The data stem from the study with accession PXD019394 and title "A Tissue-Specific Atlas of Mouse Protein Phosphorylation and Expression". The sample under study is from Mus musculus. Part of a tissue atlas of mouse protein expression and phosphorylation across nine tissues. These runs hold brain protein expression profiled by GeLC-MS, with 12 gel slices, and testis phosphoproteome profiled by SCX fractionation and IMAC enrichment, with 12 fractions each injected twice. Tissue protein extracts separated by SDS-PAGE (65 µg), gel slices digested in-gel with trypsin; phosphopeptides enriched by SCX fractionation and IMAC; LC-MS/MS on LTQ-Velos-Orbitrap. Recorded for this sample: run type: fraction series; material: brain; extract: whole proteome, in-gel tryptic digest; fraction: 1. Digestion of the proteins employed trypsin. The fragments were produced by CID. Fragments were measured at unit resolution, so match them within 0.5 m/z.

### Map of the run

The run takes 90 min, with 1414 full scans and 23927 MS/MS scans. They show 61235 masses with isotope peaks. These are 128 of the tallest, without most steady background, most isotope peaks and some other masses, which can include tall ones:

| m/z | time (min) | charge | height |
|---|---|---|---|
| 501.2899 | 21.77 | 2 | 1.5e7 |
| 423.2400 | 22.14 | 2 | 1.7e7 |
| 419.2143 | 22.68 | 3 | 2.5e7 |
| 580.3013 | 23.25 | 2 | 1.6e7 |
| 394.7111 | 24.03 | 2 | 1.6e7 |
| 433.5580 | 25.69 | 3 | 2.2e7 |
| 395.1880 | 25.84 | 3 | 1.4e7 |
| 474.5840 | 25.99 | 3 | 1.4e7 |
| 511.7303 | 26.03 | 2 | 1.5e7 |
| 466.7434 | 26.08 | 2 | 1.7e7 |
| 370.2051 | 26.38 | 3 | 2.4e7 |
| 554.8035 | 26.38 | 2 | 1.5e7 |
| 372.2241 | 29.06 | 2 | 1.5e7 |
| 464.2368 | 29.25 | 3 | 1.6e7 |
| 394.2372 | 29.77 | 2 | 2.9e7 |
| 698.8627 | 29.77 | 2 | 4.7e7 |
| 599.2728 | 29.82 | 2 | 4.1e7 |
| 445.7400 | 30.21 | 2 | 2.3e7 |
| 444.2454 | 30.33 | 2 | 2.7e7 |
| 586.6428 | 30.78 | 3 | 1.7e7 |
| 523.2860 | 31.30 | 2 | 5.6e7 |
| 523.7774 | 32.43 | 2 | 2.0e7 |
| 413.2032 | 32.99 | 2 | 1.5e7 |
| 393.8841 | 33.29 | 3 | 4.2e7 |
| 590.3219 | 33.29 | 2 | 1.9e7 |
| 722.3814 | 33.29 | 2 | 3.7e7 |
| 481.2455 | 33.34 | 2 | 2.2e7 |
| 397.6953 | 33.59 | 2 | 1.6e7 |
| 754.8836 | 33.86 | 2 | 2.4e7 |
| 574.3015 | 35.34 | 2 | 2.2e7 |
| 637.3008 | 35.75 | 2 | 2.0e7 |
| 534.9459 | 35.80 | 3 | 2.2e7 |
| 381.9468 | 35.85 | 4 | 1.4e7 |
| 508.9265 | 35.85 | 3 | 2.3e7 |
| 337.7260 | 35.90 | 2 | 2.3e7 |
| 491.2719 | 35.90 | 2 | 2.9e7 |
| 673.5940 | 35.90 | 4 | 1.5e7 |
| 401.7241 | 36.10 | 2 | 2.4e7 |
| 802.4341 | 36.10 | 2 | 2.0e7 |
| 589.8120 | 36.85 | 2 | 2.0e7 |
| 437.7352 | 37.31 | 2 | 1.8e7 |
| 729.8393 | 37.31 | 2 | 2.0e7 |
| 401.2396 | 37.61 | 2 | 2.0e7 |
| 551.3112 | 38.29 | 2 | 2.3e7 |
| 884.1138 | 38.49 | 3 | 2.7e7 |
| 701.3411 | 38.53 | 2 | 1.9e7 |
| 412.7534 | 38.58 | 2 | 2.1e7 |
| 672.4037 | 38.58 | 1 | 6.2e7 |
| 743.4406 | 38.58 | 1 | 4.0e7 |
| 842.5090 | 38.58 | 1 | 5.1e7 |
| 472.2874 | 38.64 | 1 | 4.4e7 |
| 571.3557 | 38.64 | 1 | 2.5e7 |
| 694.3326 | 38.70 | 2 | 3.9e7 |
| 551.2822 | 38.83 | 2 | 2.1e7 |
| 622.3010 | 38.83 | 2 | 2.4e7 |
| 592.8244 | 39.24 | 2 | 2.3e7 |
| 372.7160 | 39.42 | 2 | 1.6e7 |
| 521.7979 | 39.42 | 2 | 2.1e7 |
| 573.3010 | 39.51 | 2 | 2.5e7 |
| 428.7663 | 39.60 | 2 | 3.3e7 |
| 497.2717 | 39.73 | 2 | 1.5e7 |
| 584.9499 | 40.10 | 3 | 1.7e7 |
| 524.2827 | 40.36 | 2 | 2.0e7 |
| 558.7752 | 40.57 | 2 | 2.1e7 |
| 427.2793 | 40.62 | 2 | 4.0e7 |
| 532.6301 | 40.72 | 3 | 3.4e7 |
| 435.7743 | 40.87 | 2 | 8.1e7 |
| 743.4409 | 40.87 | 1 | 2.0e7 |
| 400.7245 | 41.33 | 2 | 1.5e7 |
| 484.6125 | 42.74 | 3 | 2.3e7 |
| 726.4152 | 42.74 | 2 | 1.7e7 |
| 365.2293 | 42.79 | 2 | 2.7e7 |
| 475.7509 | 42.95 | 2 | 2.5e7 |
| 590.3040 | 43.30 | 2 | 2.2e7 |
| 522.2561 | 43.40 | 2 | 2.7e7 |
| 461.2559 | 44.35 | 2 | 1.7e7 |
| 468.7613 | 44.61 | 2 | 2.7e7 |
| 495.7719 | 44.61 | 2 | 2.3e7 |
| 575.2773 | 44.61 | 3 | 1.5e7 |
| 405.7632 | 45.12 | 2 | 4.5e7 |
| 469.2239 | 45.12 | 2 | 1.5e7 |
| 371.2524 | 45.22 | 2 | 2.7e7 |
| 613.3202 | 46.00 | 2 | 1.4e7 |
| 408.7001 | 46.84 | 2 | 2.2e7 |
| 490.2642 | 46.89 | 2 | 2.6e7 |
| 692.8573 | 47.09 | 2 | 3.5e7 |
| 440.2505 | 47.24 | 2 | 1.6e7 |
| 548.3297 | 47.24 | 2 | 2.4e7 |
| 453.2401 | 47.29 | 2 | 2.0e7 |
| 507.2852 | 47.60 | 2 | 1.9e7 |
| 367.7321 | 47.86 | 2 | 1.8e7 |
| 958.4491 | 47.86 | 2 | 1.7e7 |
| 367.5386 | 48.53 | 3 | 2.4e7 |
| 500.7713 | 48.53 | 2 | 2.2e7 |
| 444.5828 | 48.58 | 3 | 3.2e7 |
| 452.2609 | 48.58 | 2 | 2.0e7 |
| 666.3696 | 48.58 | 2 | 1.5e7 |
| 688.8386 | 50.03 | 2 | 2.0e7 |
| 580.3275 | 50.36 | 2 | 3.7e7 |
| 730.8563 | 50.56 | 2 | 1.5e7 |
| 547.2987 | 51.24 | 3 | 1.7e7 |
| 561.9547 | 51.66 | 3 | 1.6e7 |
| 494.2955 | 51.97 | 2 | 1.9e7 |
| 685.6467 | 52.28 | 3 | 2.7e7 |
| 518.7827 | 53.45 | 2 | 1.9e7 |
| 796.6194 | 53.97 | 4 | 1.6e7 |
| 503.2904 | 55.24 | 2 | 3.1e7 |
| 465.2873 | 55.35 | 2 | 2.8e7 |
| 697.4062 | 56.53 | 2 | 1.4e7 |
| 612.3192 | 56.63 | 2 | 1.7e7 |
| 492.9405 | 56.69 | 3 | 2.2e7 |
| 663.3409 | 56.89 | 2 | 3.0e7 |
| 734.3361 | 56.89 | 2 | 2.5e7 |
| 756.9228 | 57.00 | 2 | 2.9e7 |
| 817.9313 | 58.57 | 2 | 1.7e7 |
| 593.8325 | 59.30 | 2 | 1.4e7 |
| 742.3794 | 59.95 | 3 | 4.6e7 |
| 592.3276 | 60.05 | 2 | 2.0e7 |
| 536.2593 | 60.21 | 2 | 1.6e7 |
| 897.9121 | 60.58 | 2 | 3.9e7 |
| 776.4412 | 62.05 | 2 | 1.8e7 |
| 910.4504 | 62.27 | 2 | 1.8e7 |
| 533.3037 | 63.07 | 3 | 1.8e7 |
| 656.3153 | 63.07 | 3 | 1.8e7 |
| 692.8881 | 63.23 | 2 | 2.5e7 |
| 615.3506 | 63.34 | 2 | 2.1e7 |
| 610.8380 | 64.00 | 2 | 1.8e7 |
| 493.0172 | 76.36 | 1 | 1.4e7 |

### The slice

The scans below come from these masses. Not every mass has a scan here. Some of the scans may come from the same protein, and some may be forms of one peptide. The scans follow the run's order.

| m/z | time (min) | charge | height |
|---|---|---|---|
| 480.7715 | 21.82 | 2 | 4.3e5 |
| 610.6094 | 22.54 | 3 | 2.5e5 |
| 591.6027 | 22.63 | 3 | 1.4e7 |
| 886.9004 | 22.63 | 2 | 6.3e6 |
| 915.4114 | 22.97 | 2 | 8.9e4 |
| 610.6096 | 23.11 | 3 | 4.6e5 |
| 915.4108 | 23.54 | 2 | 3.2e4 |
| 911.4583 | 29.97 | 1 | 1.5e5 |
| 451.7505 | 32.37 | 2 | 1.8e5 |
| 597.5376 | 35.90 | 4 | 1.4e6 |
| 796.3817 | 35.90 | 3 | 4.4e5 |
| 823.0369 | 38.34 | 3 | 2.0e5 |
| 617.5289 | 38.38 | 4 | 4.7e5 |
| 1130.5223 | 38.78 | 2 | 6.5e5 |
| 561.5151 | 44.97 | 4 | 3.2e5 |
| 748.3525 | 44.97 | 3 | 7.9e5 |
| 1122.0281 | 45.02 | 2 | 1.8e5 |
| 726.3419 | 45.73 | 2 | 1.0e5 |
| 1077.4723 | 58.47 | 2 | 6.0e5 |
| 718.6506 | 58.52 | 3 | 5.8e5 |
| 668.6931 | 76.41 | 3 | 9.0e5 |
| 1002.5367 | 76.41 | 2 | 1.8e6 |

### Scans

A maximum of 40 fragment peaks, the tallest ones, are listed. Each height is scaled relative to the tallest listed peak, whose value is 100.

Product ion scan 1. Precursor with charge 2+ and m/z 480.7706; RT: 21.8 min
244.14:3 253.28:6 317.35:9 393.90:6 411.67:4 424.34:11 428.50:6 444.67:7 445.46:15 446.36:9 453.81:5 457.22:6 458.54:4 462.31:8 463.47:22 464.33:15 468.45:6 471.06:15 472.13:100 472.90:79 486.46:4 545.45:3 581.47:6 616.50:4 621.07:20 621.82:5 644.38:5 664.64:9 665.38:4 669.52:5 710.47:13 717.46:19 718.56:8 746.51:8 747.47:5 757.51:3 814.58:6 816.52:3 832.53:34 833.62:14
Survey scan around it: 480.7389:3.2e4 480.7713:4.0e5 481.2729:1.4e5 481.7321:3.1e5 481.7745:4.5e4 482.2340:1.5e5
Marked peaks: y4 446.36, y5 +V 545.45, y7 +TA 717.46, y8 +D 832.53, b2 +KD 244.14, b6 644.38, b7 +L 757.51, y3 or a3 317.35, precursor-H2O(2+) 472.13, y7 M+1 718.56, y8 M+1 833.62
Call: KDTAVELGK
Confidence in the match: very high
Other possibilities: n/a
Source protein: Microtubule-associated protein 1A (Map1a, Q9QYR6)

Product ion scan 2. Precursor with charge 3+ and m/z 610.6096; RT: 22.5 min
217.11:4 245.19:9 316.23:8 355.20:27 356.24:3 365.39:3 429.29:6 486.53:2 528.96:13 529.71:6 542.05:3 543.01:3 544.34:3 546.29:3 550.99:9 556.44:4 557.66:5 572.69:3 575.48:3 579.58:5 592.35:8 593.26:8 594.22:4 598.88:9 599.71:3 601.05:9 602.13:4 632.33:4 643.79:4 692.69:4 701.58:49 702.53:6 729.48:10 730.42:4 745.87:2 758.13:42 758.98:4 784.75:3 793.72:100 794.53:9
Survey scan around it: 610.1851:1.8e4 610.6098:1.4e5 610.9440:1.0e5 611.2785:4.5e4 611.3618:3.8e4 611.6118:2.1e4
Marked peaks: nothing assigned
Call: no reliable match

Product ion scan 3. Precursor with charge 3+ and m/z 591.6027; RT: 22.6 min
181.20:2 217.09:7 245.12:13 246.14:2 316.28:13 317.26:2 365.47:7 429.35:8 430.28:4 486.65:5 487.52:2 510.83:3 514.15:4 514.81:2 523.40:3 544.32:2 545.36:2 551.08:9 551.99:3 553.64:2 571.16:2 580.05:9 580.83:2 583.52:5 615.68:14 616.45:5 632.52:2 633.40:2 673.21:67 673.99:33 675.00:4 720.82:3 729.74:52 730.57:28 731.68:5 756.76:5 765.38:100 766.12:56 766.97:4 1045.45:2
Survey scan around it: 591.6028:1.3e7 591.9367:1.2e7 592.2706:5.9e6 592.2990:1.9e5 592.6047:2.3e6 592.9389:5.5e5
Marked peaks: y6 632.52, y7(2+) +P 365.47, y10(2+) +ENK 551.08, y11(2+) +E 615.68, y13(2+) +LD 729.74, b2 +DE 245.12, b3 +A 316.28, b5 +LD 544.32, a2 217.09, b4 or y8(2+) 429.35, y12(2+) or b6 673.21
Call: DEALDEENKPGGQQDK
Confidence in the match: very high
Other possibilities: n/a
Source protein: Microtubule-associated protein 1A (Map1a, Q9QYR6)

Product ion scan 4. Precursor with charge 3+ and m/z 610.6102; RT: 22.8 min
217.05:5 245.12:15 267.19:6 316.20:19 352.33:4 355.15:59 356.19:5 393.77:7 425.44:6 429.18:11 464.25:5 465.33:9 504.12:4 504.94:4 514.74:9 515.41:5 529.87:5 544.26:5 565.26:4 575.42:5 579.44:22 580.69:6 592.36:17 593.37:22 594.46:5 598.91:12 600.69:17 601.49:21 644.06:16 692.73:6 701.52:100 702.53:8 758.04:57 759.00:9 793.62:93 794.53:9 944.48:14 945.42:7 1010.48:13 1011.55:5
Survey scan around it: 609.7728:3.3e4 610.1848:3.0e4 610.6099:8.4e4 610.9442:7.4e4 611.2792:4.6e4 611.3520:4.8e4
Compared with scan 3, the neutral mass is about 57.02 Da heavier. Shared peaks include that scan's b2, b3 and b5. Moved by the same mass, divided by the ion's charge: that scan's y7(2+) to 393.77, y10(2+) to 579.44, y11(2+) to 644.06, y13(2+) to 758.04.
Marked peaks: y4 575.42, y7(2+) +PGG 393.77, y9(2+) +NK 514.74, y10(2+) +E 579.44, y11(2+) +E 644.06, y12(2+) +D 701.52, y13(2+) +L 758.04, y14(2+) +A 793.62, b2 +DE 245.12, b3 +A 316.20, b4 +L 429.18, b5 +D 544.26, y9-H2O 1010.48, a2 217.05
Call: DEALDEENKPGGQQD(+57.02)K
Confidence in the match: low
Other possibilities: DEALDEENK(+57.02)PGGQQDK, very low
The doubt is over which residue is modified.
Source protein: Microtubule-associated protein 1A (Map1a, Q9QYR6), if the peptide is right

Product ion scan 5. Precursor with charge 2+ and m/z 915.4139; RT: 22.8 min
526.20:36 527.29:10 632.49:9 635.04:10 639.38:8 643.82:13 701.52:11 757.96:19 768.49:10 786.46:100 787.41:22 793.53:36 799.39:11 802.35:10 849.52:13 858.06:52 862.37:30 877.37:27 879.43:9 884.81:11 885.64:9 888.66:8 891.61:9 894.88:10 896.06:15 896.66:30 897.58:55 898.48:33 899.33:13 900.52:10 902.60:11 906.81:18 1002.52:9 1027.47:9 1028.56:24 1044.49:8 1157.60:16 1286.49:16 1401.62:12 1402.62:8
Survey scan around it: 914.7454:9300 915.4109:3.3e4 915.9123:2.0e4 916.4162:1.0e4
Marked peaks: y7 786.46, y9 +NK 1028.56, y10 +E 1157.60, y11 +E 1286.49, y11(2+) 643.82, y12 +D 1401.62, y12(2+) 701.52, y13(2+) +L 757.96, y14(2+) +A 793.53, y15(2+) +E 858.06, b7 802.35, b9 +NK 1044.49, y7-H2O 768.49, b5-H2O 526.20, b9-NH3 1027.47, b5-H2O M+1 527.29, y7 M+1 787.41, y12 M+1 1402.62
Call: DEALDEENKPGGQQD(+57.02)K
Confidence in the match: moderate
Other possibilities: n/a
Source protein: Microtubule-associated protein 1A (Map1a, Q9QYR6), if the peptide is right

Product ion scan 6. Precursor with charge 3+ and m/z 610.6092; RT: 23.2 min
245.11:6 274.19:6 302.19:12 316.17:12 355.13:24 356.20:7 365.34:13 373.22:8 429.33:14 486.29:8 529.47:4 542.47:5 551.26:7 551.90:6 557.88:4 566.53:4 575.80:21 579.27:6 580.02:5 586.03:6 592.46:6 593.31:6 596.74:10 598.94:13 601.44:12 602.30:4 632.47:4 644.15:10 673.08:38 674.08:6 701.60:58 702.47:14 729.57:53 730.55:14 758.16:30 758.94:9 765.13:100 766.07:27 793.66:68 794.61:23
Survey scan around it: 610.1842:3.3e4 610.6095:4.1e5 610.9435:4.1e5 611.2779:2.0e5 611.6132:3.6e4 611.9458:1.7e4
Marked peaks: nothing assigned
Call: not identified

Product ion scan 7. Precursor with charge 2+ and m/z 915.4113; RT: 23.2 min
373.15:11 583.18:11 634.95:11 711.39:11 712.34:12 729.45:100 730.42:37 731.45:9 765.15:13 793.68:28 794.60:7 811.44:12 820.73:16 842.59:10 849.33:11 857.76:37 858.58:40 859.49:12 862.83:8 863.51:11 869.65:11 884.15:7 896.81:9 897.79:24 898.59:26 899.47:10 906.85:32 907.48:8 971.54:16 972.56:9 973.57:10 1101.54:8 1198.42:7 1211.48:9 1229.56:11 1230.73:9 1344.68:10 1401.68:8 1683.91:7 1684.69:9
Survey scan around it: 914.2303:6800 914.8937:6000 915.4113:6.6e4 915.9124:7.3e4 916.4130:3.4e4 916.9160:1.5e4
Marked peaks: y7 729.45, y8 +K 857.76, y9 +N 971.54, y11 +EE 1229.56, y12 +D 1344.68, y14(2+) +AL 765.15, b3 +(+57.02)-DEA 373.15, b8 973.57, b9 +K 1101.54, b10 +P 1198.42, b15 1683.91, b15(2+) 842.59, y7-H2O 711.39, y15-H2O(2+) 820.73, b5-H2O 583.18, b6-H2O or y7-NH3 712.34, precursor-H2O(2+) 906.85, y9 M+1 972.56, y11 M+1 1230.73
Call: (+57.02)-DEALDEENKPGGQQDK
Confidence in the match: low
Other possibilities: D(+57.02)EALDEENKPGGQQDK, very low; DE(+57.02)ALDEENKPGGQQDK, very low; DEALD(+57.02)EENKPGGQQDK, very low
The doubt is over which residue is modified.
Source protein: Microtubule-associated protein 1A (Map1a, Q9QYR6), if the peptide is right

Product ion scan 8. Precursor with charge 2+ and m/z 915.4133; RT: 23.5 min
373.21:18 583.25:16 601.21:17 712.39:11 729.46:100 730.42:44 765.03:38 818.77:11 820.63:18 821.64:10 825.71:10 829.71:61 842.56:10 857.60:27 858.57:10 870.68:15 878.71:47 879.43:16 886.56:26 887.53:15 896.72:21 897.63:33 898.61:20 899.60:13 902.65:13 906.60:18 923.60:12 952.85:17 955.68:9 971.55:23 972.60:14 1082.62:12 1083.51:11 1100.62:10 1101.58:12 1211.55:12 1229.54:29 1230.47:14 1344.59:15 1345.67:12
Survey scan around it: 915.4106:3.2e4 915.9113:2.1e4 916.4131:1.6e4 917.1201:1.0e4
Marked peaks: y7 729.46, y8 +K 857.60, y9 +N 971.55, y10 +E 1100.62, y11 +E 1229.54, y12 +D 1344.59, y14(2+) +AL 765.03, y15(2+) +E 829.71, b3 +(+57.02)-DEA 373.21, b5 +LD 601.21, b9 1101.58, y10-H2O 1082.62, y11-H2O 1211.55, y15-H2O(2+) 820.63, b5-H2O 583.25, b6-H2O or y7-NH3 712.39, precursor-H2O(2+) 906.60, y8 M+1 858.57, y9 M+1 972.60, y11 M+1 1230.47, y12 M+1 1345.67
Call: (+57.02)-DEALDEENKPGGQQDK
Confidence in the match: low
Other possibilities: D(+57.02)EALDEENKPGGQQDK, very low; DE(+57.02)ALDEENKPGGQQDK, very low
The doubt is over which residue is modified.
Source protein: Microtubule-associated protein 1A (Map1a, Q9QYR6)

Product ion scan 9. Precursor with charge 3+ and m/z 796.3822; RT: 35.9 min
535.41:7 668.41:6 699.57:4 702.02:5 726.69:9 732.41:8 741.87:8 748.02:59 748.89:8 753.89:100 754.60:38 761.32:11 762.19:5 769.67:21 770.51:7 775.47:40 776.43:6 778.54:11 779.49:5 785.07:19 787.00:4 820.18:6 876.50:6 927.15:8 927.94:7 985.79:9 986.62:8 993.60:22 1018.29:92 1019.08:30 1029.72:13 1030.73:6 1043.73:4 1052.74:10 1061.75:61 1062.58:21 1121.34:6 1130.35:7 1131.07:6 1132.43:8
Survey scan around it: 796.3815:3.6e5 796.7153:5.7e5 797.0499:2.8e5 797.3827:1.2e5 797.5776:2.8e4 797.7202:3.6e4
Marked peaks: y5 535.41, y9 985.79, y10 +F 1132.43, y15(2+) 769.67, y16(2+) +T 820.18, y17(2+) +I 876.50, y20(2+) +PGE 1018.29, y22(2+) +HS 1130.35, y22(3+) 753.89, b14(2+) 702.02, b15(2+) +M(+15.99) 775.47, b18(2+) +TSD 927.15, b22(3+) 748.02, y21-H2O(2+) 1052.74, b11-H2O 1043.73, y21(2+) or b11 1061.75
Call: KHSPGEITGPGGHFM(+15.99)TSDSSLTK
Confidence in the match: very high
Other possibilities: n/a
Source protein: Microtubule-associated protein 1A (Map1a, Q9QYR6)

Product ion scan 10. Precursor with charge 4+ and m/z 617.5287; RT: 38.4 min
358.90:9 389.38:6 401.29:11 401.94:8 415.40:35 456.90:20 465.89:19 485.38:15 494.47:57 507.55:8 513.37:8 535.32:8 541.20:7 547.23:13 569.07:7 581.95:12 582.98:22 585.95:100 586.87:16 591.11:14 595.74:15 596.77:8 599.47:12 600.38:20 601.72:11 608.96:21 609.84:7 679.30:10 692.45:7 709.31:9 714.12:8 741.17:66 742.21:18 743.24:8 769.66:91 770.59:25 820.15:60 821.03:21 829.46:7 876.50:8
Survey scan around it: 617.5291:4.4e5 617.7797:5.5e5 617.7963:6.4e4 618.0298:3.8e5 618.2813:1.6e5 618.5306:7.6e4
Relative to scan 9, this peptide measures about 79.96 Da heavier. Recurring here: that scan's y5, y15(2+), y16(2+) and y17(2+).
Marked peaks: y5 535.32, y13(2+) 692.45, y14(2+) +P 741.17, y15(2+) +G 769.66, y16(2+) +T 820.15, y16(3+) 547.23, y17(2+) +I 876.50, y20(3+) +PGE 679.30, b6(2+) 358.90, b7 +I 829.46, b7(2+) 415.40, b8(2+) +T 465.89, y14(3+) or b9(2+) 494.47
Call: KHS(+79.97)PGEITGPGGHFM(+15.99)TSDSSLTK
Confidence in the match: high
Other possibilities: n/a
Source protein: Microtubule-associated protein 1A (Map1a, Q9QYR6)

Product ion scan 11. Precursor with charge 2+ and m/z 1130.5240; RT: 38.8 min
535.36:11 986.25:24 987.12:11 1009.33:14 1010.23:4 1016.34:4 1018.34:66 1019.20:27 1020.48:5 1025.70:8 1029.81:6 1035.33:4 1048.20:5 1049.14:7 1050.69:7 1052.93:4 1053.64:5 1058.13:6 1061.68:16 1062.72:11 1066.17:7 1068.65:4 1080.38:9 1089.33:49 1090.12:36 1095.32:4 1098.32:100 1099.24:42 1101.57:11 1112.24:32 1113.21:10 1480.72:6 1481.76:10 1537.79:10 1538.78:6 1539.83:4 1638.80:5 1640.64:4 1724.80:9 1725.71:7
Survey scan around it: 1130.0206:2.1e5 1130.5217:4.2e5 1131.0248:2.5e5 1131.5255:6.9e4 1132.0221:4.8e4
Marked peaks: y5 535.36, y14 1480.72, y15 +G 1537.79, y16 +T 1638.80, y20(2+) 1018.34, y21(2+) +S 1061.68, b17 1724.80, y20-H2O(2+) 1009.33, y15 M+1 1538.78, b17 M+1 1725.71
Call: HSPGEITGPGGHFM(+15.99)TSDSSLTK picked at isotope +1
Confidence in the match: high
Other possibilities: n/a
Source protein: Microtubule-associated protein 1A (Map1a, Q9QYR6)

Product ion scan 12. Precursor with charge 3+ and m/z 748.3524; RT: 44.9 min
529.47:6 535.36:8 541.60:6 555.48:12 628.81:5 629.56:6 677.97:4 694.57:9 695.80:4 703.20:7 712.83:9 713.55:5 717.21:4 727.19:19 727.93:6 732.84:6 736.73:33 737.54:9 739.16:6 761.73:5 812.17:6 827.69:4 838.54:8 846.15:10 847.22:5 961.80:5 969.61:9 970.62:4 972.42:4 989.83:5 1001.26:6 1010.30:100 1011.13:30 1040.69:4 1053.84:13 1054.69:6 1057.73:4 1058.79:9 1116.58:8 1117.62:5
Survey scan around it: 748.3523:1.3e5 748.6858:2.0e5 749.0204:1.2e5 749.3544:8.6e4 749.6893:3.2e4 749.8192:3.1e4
Marked peaks: y5 535.36, y8 +TSD 838.54, y9 +M 969.61, y10 +F 1116.58, y16(2+) 812.17, y19(2+) +GEI 961.80, y20(2+) +P 1010.30, y21(2+) +S 1053.84, b12-H2O(2+) 555.48, b14-H2O(2+) 694.57, b17-H2O(2+) 846.15, y9 M+1 970.62, y10 M+1 1117.62
Call: HSPGEITGPGGHFMTSDSSLTK
Confidence in the match: very high
Other possibilities: n/a
Source protein: Microtubule-associated protein 1A (Map1a, Q9QYR6)

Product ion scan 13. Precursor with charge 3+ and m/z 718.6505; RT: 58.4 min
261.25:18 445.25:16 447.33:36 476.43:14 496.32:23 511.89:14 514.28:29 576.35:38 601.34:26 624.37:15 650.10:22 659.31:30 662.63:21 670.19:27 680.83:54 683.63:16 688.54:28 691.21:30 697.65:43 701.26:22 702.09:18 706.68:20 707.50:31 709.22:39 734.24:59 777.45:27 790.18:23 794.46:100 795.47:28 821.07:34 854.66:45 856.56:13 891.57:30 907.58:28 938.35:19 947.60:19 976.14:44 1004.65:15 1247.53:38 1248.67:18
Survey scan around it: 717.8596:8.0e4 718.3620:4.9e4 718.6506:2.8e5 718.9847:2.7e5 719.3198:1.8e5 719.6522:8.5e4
Marked peaks: y3 +GGK 261.25, y4 +W 447.33, y5 +E 576.35, y7 +AM(+15.99) 794.46, y8 +L 907.58, y9(2+) +D 511.89, y11(2+) +M(+15.99)E 650.10, y13(2+) +PA 734.24, y14(2+) +S 777.45, y15(2+) +S 821.07, b5 514.28, b6 +S 601.34, b9 +SPA 856.56, b12 +M(+15.99)ED 1247.53, b12(2+) 624.37, b13(2+) +L 680.83, b15(2+) +AM(+15.99) 790.18, b16(2+) +E 854.66, b17(2+) +W 947.60, b18(2+) +G 976.14, b19(2+) +G 1004.65, b5-H2O 496.32, b14-H2O(2+) 707.50, y7 M+1 795.47, b12 M+1 1248.67
Call: SPESLSSPAM(+15.99)EDLAM(+15.99)EWGGK
Confidence in the match: very high
Other possibilities: n/a
Source protein: Microtubule-associated protein 1A (Map1a, Q9QYR6)

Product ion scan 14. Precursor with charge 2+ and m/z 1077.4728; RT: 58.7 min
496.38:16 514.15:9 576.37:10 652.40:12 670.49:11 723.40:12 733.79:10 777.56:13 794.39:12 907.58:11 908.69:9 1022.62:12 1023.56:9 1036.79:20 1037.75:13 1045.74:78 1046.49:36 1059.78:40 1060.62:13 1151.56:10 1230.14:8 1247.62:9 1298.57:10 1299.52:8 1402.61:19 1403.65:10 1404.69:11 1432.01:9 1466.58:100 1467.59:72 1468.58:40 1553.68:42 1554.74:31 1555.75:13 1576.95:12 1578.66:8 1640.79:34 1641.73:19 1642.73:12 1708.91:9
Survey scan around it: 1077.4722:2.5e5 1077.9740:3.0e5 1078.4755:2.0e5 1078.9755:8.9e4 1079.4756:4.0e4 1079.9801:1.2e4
Same neutral mass as scan 13, at another charge and at about the same time. The peaks in common include scan 13's b12, y5, y7, y8, y13(2+) and y14(2+).
Marked peaks: y5 576.37, y6 +M(+15.99) 723.40, y7 +A 794.39, y8 +L 907.58, y9 +D 1022.62, y10 +E 1151.56, y11 +M(+15.99) 1298.57, y13 +PA 1466.58, y13(2+) 733.79, y14 +S 1553.68, y14(2+) 777.56, y15 +S 1640.79, b12 1247.62, b15 +LAM(+15.99) 1578.66, b5-H2O 496.38, b7-H2O 670.49, y9 M+1 1023.56, y11 M+1 1299.52, y13 M+1 1467.59, y14 M+1 1554.74, y15 M+1 1641.73
Call: SPESLSSPAM(+15.99)EDLAM(+15.99)EWGGK
Confidence in the match: very high
Other possibilities: n/a
Source protein: Microtubule-associated protein 1A (Map1a, Q9QYR6)

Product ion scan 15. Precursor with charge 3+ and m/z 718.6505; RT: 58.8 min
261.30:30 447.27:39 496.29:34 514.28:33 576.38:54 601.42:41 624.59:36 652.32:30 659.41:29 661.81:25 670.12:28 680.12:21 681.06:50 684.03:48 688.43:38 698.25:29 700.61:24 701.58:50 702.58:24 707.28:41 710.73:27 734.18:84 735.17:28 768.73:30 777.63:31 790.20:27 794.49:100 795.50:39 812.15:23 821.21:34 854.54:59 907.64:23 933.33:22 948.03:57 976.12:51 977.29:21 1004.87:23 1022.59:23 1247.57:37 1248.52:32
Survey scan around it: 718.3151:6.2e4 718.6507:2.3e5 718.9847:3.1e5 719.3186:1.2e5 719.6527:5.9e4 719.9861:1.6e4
Same precursor as scan 13 and at about the same time. The peaks in common include scan 13's y3, y4, y5, y7, y8, y13(2+), y14(2+) and y15(2+).
Marked peaks: y3 +GGK 261.30, y4 +W 447.27, y5 +E 576.38, y7 +AM(+15.99) 794.49, y8 +L 907.64, y9 +D 1022.59, y13(2+) 734.18, y14(2+) +S 777.63, y15(2+) +S 821.21, b5 514.28, b6 +S 601.42, b7 +S 688.43, b12 1247.57, b12(2+) 624.59, b13(2+) +L 681.06, b15(2+) +AM(+15.99) 790.20, b16(2+) +E 854.54, b18(2+) +WG 976.12, b19(2+) +G 1004.87, y15-H2O(2+) 812.15, b5-H2O 496.29, y7 M+1 795.50, b12 M+1 1248.52
Call: SPESLSSPAM(+15.99)EDLAM(+15.99)EWGGK
Confidence in the match: high
Other possibilities: n/a
Source protein: Microtubule-associated protein 1A (Map1a, Q9QYR6)

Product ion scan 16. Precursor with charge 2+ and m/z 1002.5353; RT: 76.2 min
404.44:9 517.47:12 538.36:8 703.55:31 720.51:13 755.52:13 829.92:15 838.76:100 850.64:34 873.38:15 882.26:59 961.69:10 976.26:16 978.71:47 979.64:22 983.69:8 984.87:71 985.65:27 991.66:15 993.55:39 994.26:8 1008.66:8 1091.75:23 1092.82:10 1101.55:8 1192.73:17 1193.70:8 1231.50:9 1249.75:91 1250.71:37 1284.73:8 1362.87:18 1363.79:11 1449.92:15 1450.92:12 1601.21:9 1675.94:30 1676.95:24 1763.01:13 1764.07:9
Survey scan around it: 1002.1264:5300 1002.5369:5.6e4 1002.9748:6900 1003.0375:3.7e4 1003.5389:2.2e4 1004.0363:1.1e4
Marked peaks: y4 404.44, y5 +L 517.47, y7 +GE 703.55, y8 +F 850.64, y9 +Q 978.71, y10 +L 1091.75, y11 +T 1192.73, y12 +G 1249.75, y13 +L 1362.87, y14 +S 1449.92, y16 +PE 1675.94, y16(2+) 838.76, y17 +S 1763.01, y17(2+) 882.26, b7 755.52, y9-NH3 961.69, b5-NH3 538.36, b10-H2O 1008.66, b12-NH3 1284.73, precursor-H2O(2+) 993.55, y9 M+1 979.64, y10 M+1 1092.82, y11 M+1 1193.70, y12 M+1 1250.71, y13 M+1 1363.79, y14 M+1 1450.92, y16 M+1 1676.95, y17 M+1 1764.07
Call: QLSPESLGTLQFGELSLGK
Confidence in the match: very high
Other possibilities: n/a
Source protein: Microtubule-associated protein 1A (Map1a, Q9QYR6)

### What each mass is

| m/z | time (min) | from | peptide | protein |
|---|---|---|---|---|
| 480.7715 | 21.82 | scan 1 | KDTAVELGK | Map1a |
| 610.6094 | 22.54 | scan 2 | unknown | - |
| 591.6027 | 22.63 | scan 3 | DEALDEENKPGGQQDK | Map1a |
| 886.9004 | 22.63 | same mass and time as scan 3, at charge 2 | DEALDEENKPGGQQDK | Map1a |
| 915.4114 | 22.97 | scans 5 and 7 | DEALDEENKPGGQQD(+57.02)K (uncertain) | Map1a, if the peptide is right |
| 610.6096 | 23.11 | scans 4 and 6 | DEALDEENKPGGQQD(+57.02)K (uncertain) | Map1a, if the peptide is right |
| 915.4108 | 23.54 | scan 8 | (+57.02)-DEALDEENKPGGQQDK (site uncertain) | Map1a |
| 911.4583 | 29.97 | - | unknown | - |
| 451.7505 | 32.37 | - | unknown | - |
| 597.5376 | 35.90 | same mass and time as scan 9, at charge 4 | KHSPGEITGPGGHFM(+15.99)TSDSSLTK | Map1a |
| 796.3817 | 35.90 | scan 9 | KHSPGEITGPGGHFM(+15.99)TSDSSLTK | Map1a |
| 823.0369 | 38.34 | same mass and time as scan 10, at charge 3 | KHS(+79.97)PGEITGPGGHFM(+15.99)TSDSSLTK | Map1a |
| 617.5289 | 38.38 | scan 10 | KHS(+79.97)PGEITGPGGHFM(+15.99)TSDSSLTK | Map1a |
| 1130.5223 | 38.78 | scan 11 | HSPGEITGPGGHFM(+15.99)TSDSSLTK picked at isotope +1 | Map1a |
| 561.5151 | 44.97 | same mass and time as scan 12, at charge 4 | HSPGEITGPGGHFMTSDSSLTK | Map1a |
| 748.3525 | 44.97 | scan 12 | HSPGEITGPGGHFMTSDSSLTK | Map1a |
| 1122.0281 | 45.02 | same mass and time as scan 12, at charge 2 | HSPGEITGPGGHFMTSDSSLTK | Map1a |
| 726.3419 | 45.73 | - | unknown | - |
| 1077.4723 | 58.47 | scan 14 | SPESLSSPAM(+15.99)EDLAM(+15.99)EWGGK | Map1a |
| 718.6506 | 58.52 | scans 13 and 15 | SPESLSSPAM(+15.99)EDLAM(+15.99)EWGGK | Map1a |
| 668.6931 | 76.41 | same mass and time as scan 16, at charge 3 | QLSPESLGTLQFGELSLGK | Map1a |
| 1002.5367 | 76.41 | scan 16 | QLSPESLGTLQFGELSLGK | Map1a |

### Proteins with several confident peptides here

- Scans 1, 3, 8, 9, 10, 11, 12, 13, 14, 15 and 16: 6 peptides of Microtubule-associated protein 1A (Map1a, Q9QYR6). These scans cover residues 1203-1221, 1287-1329, 1376-1391 and 1403-1411 of its 2776 residues. Scans 4, 5 and 7 may belong here too.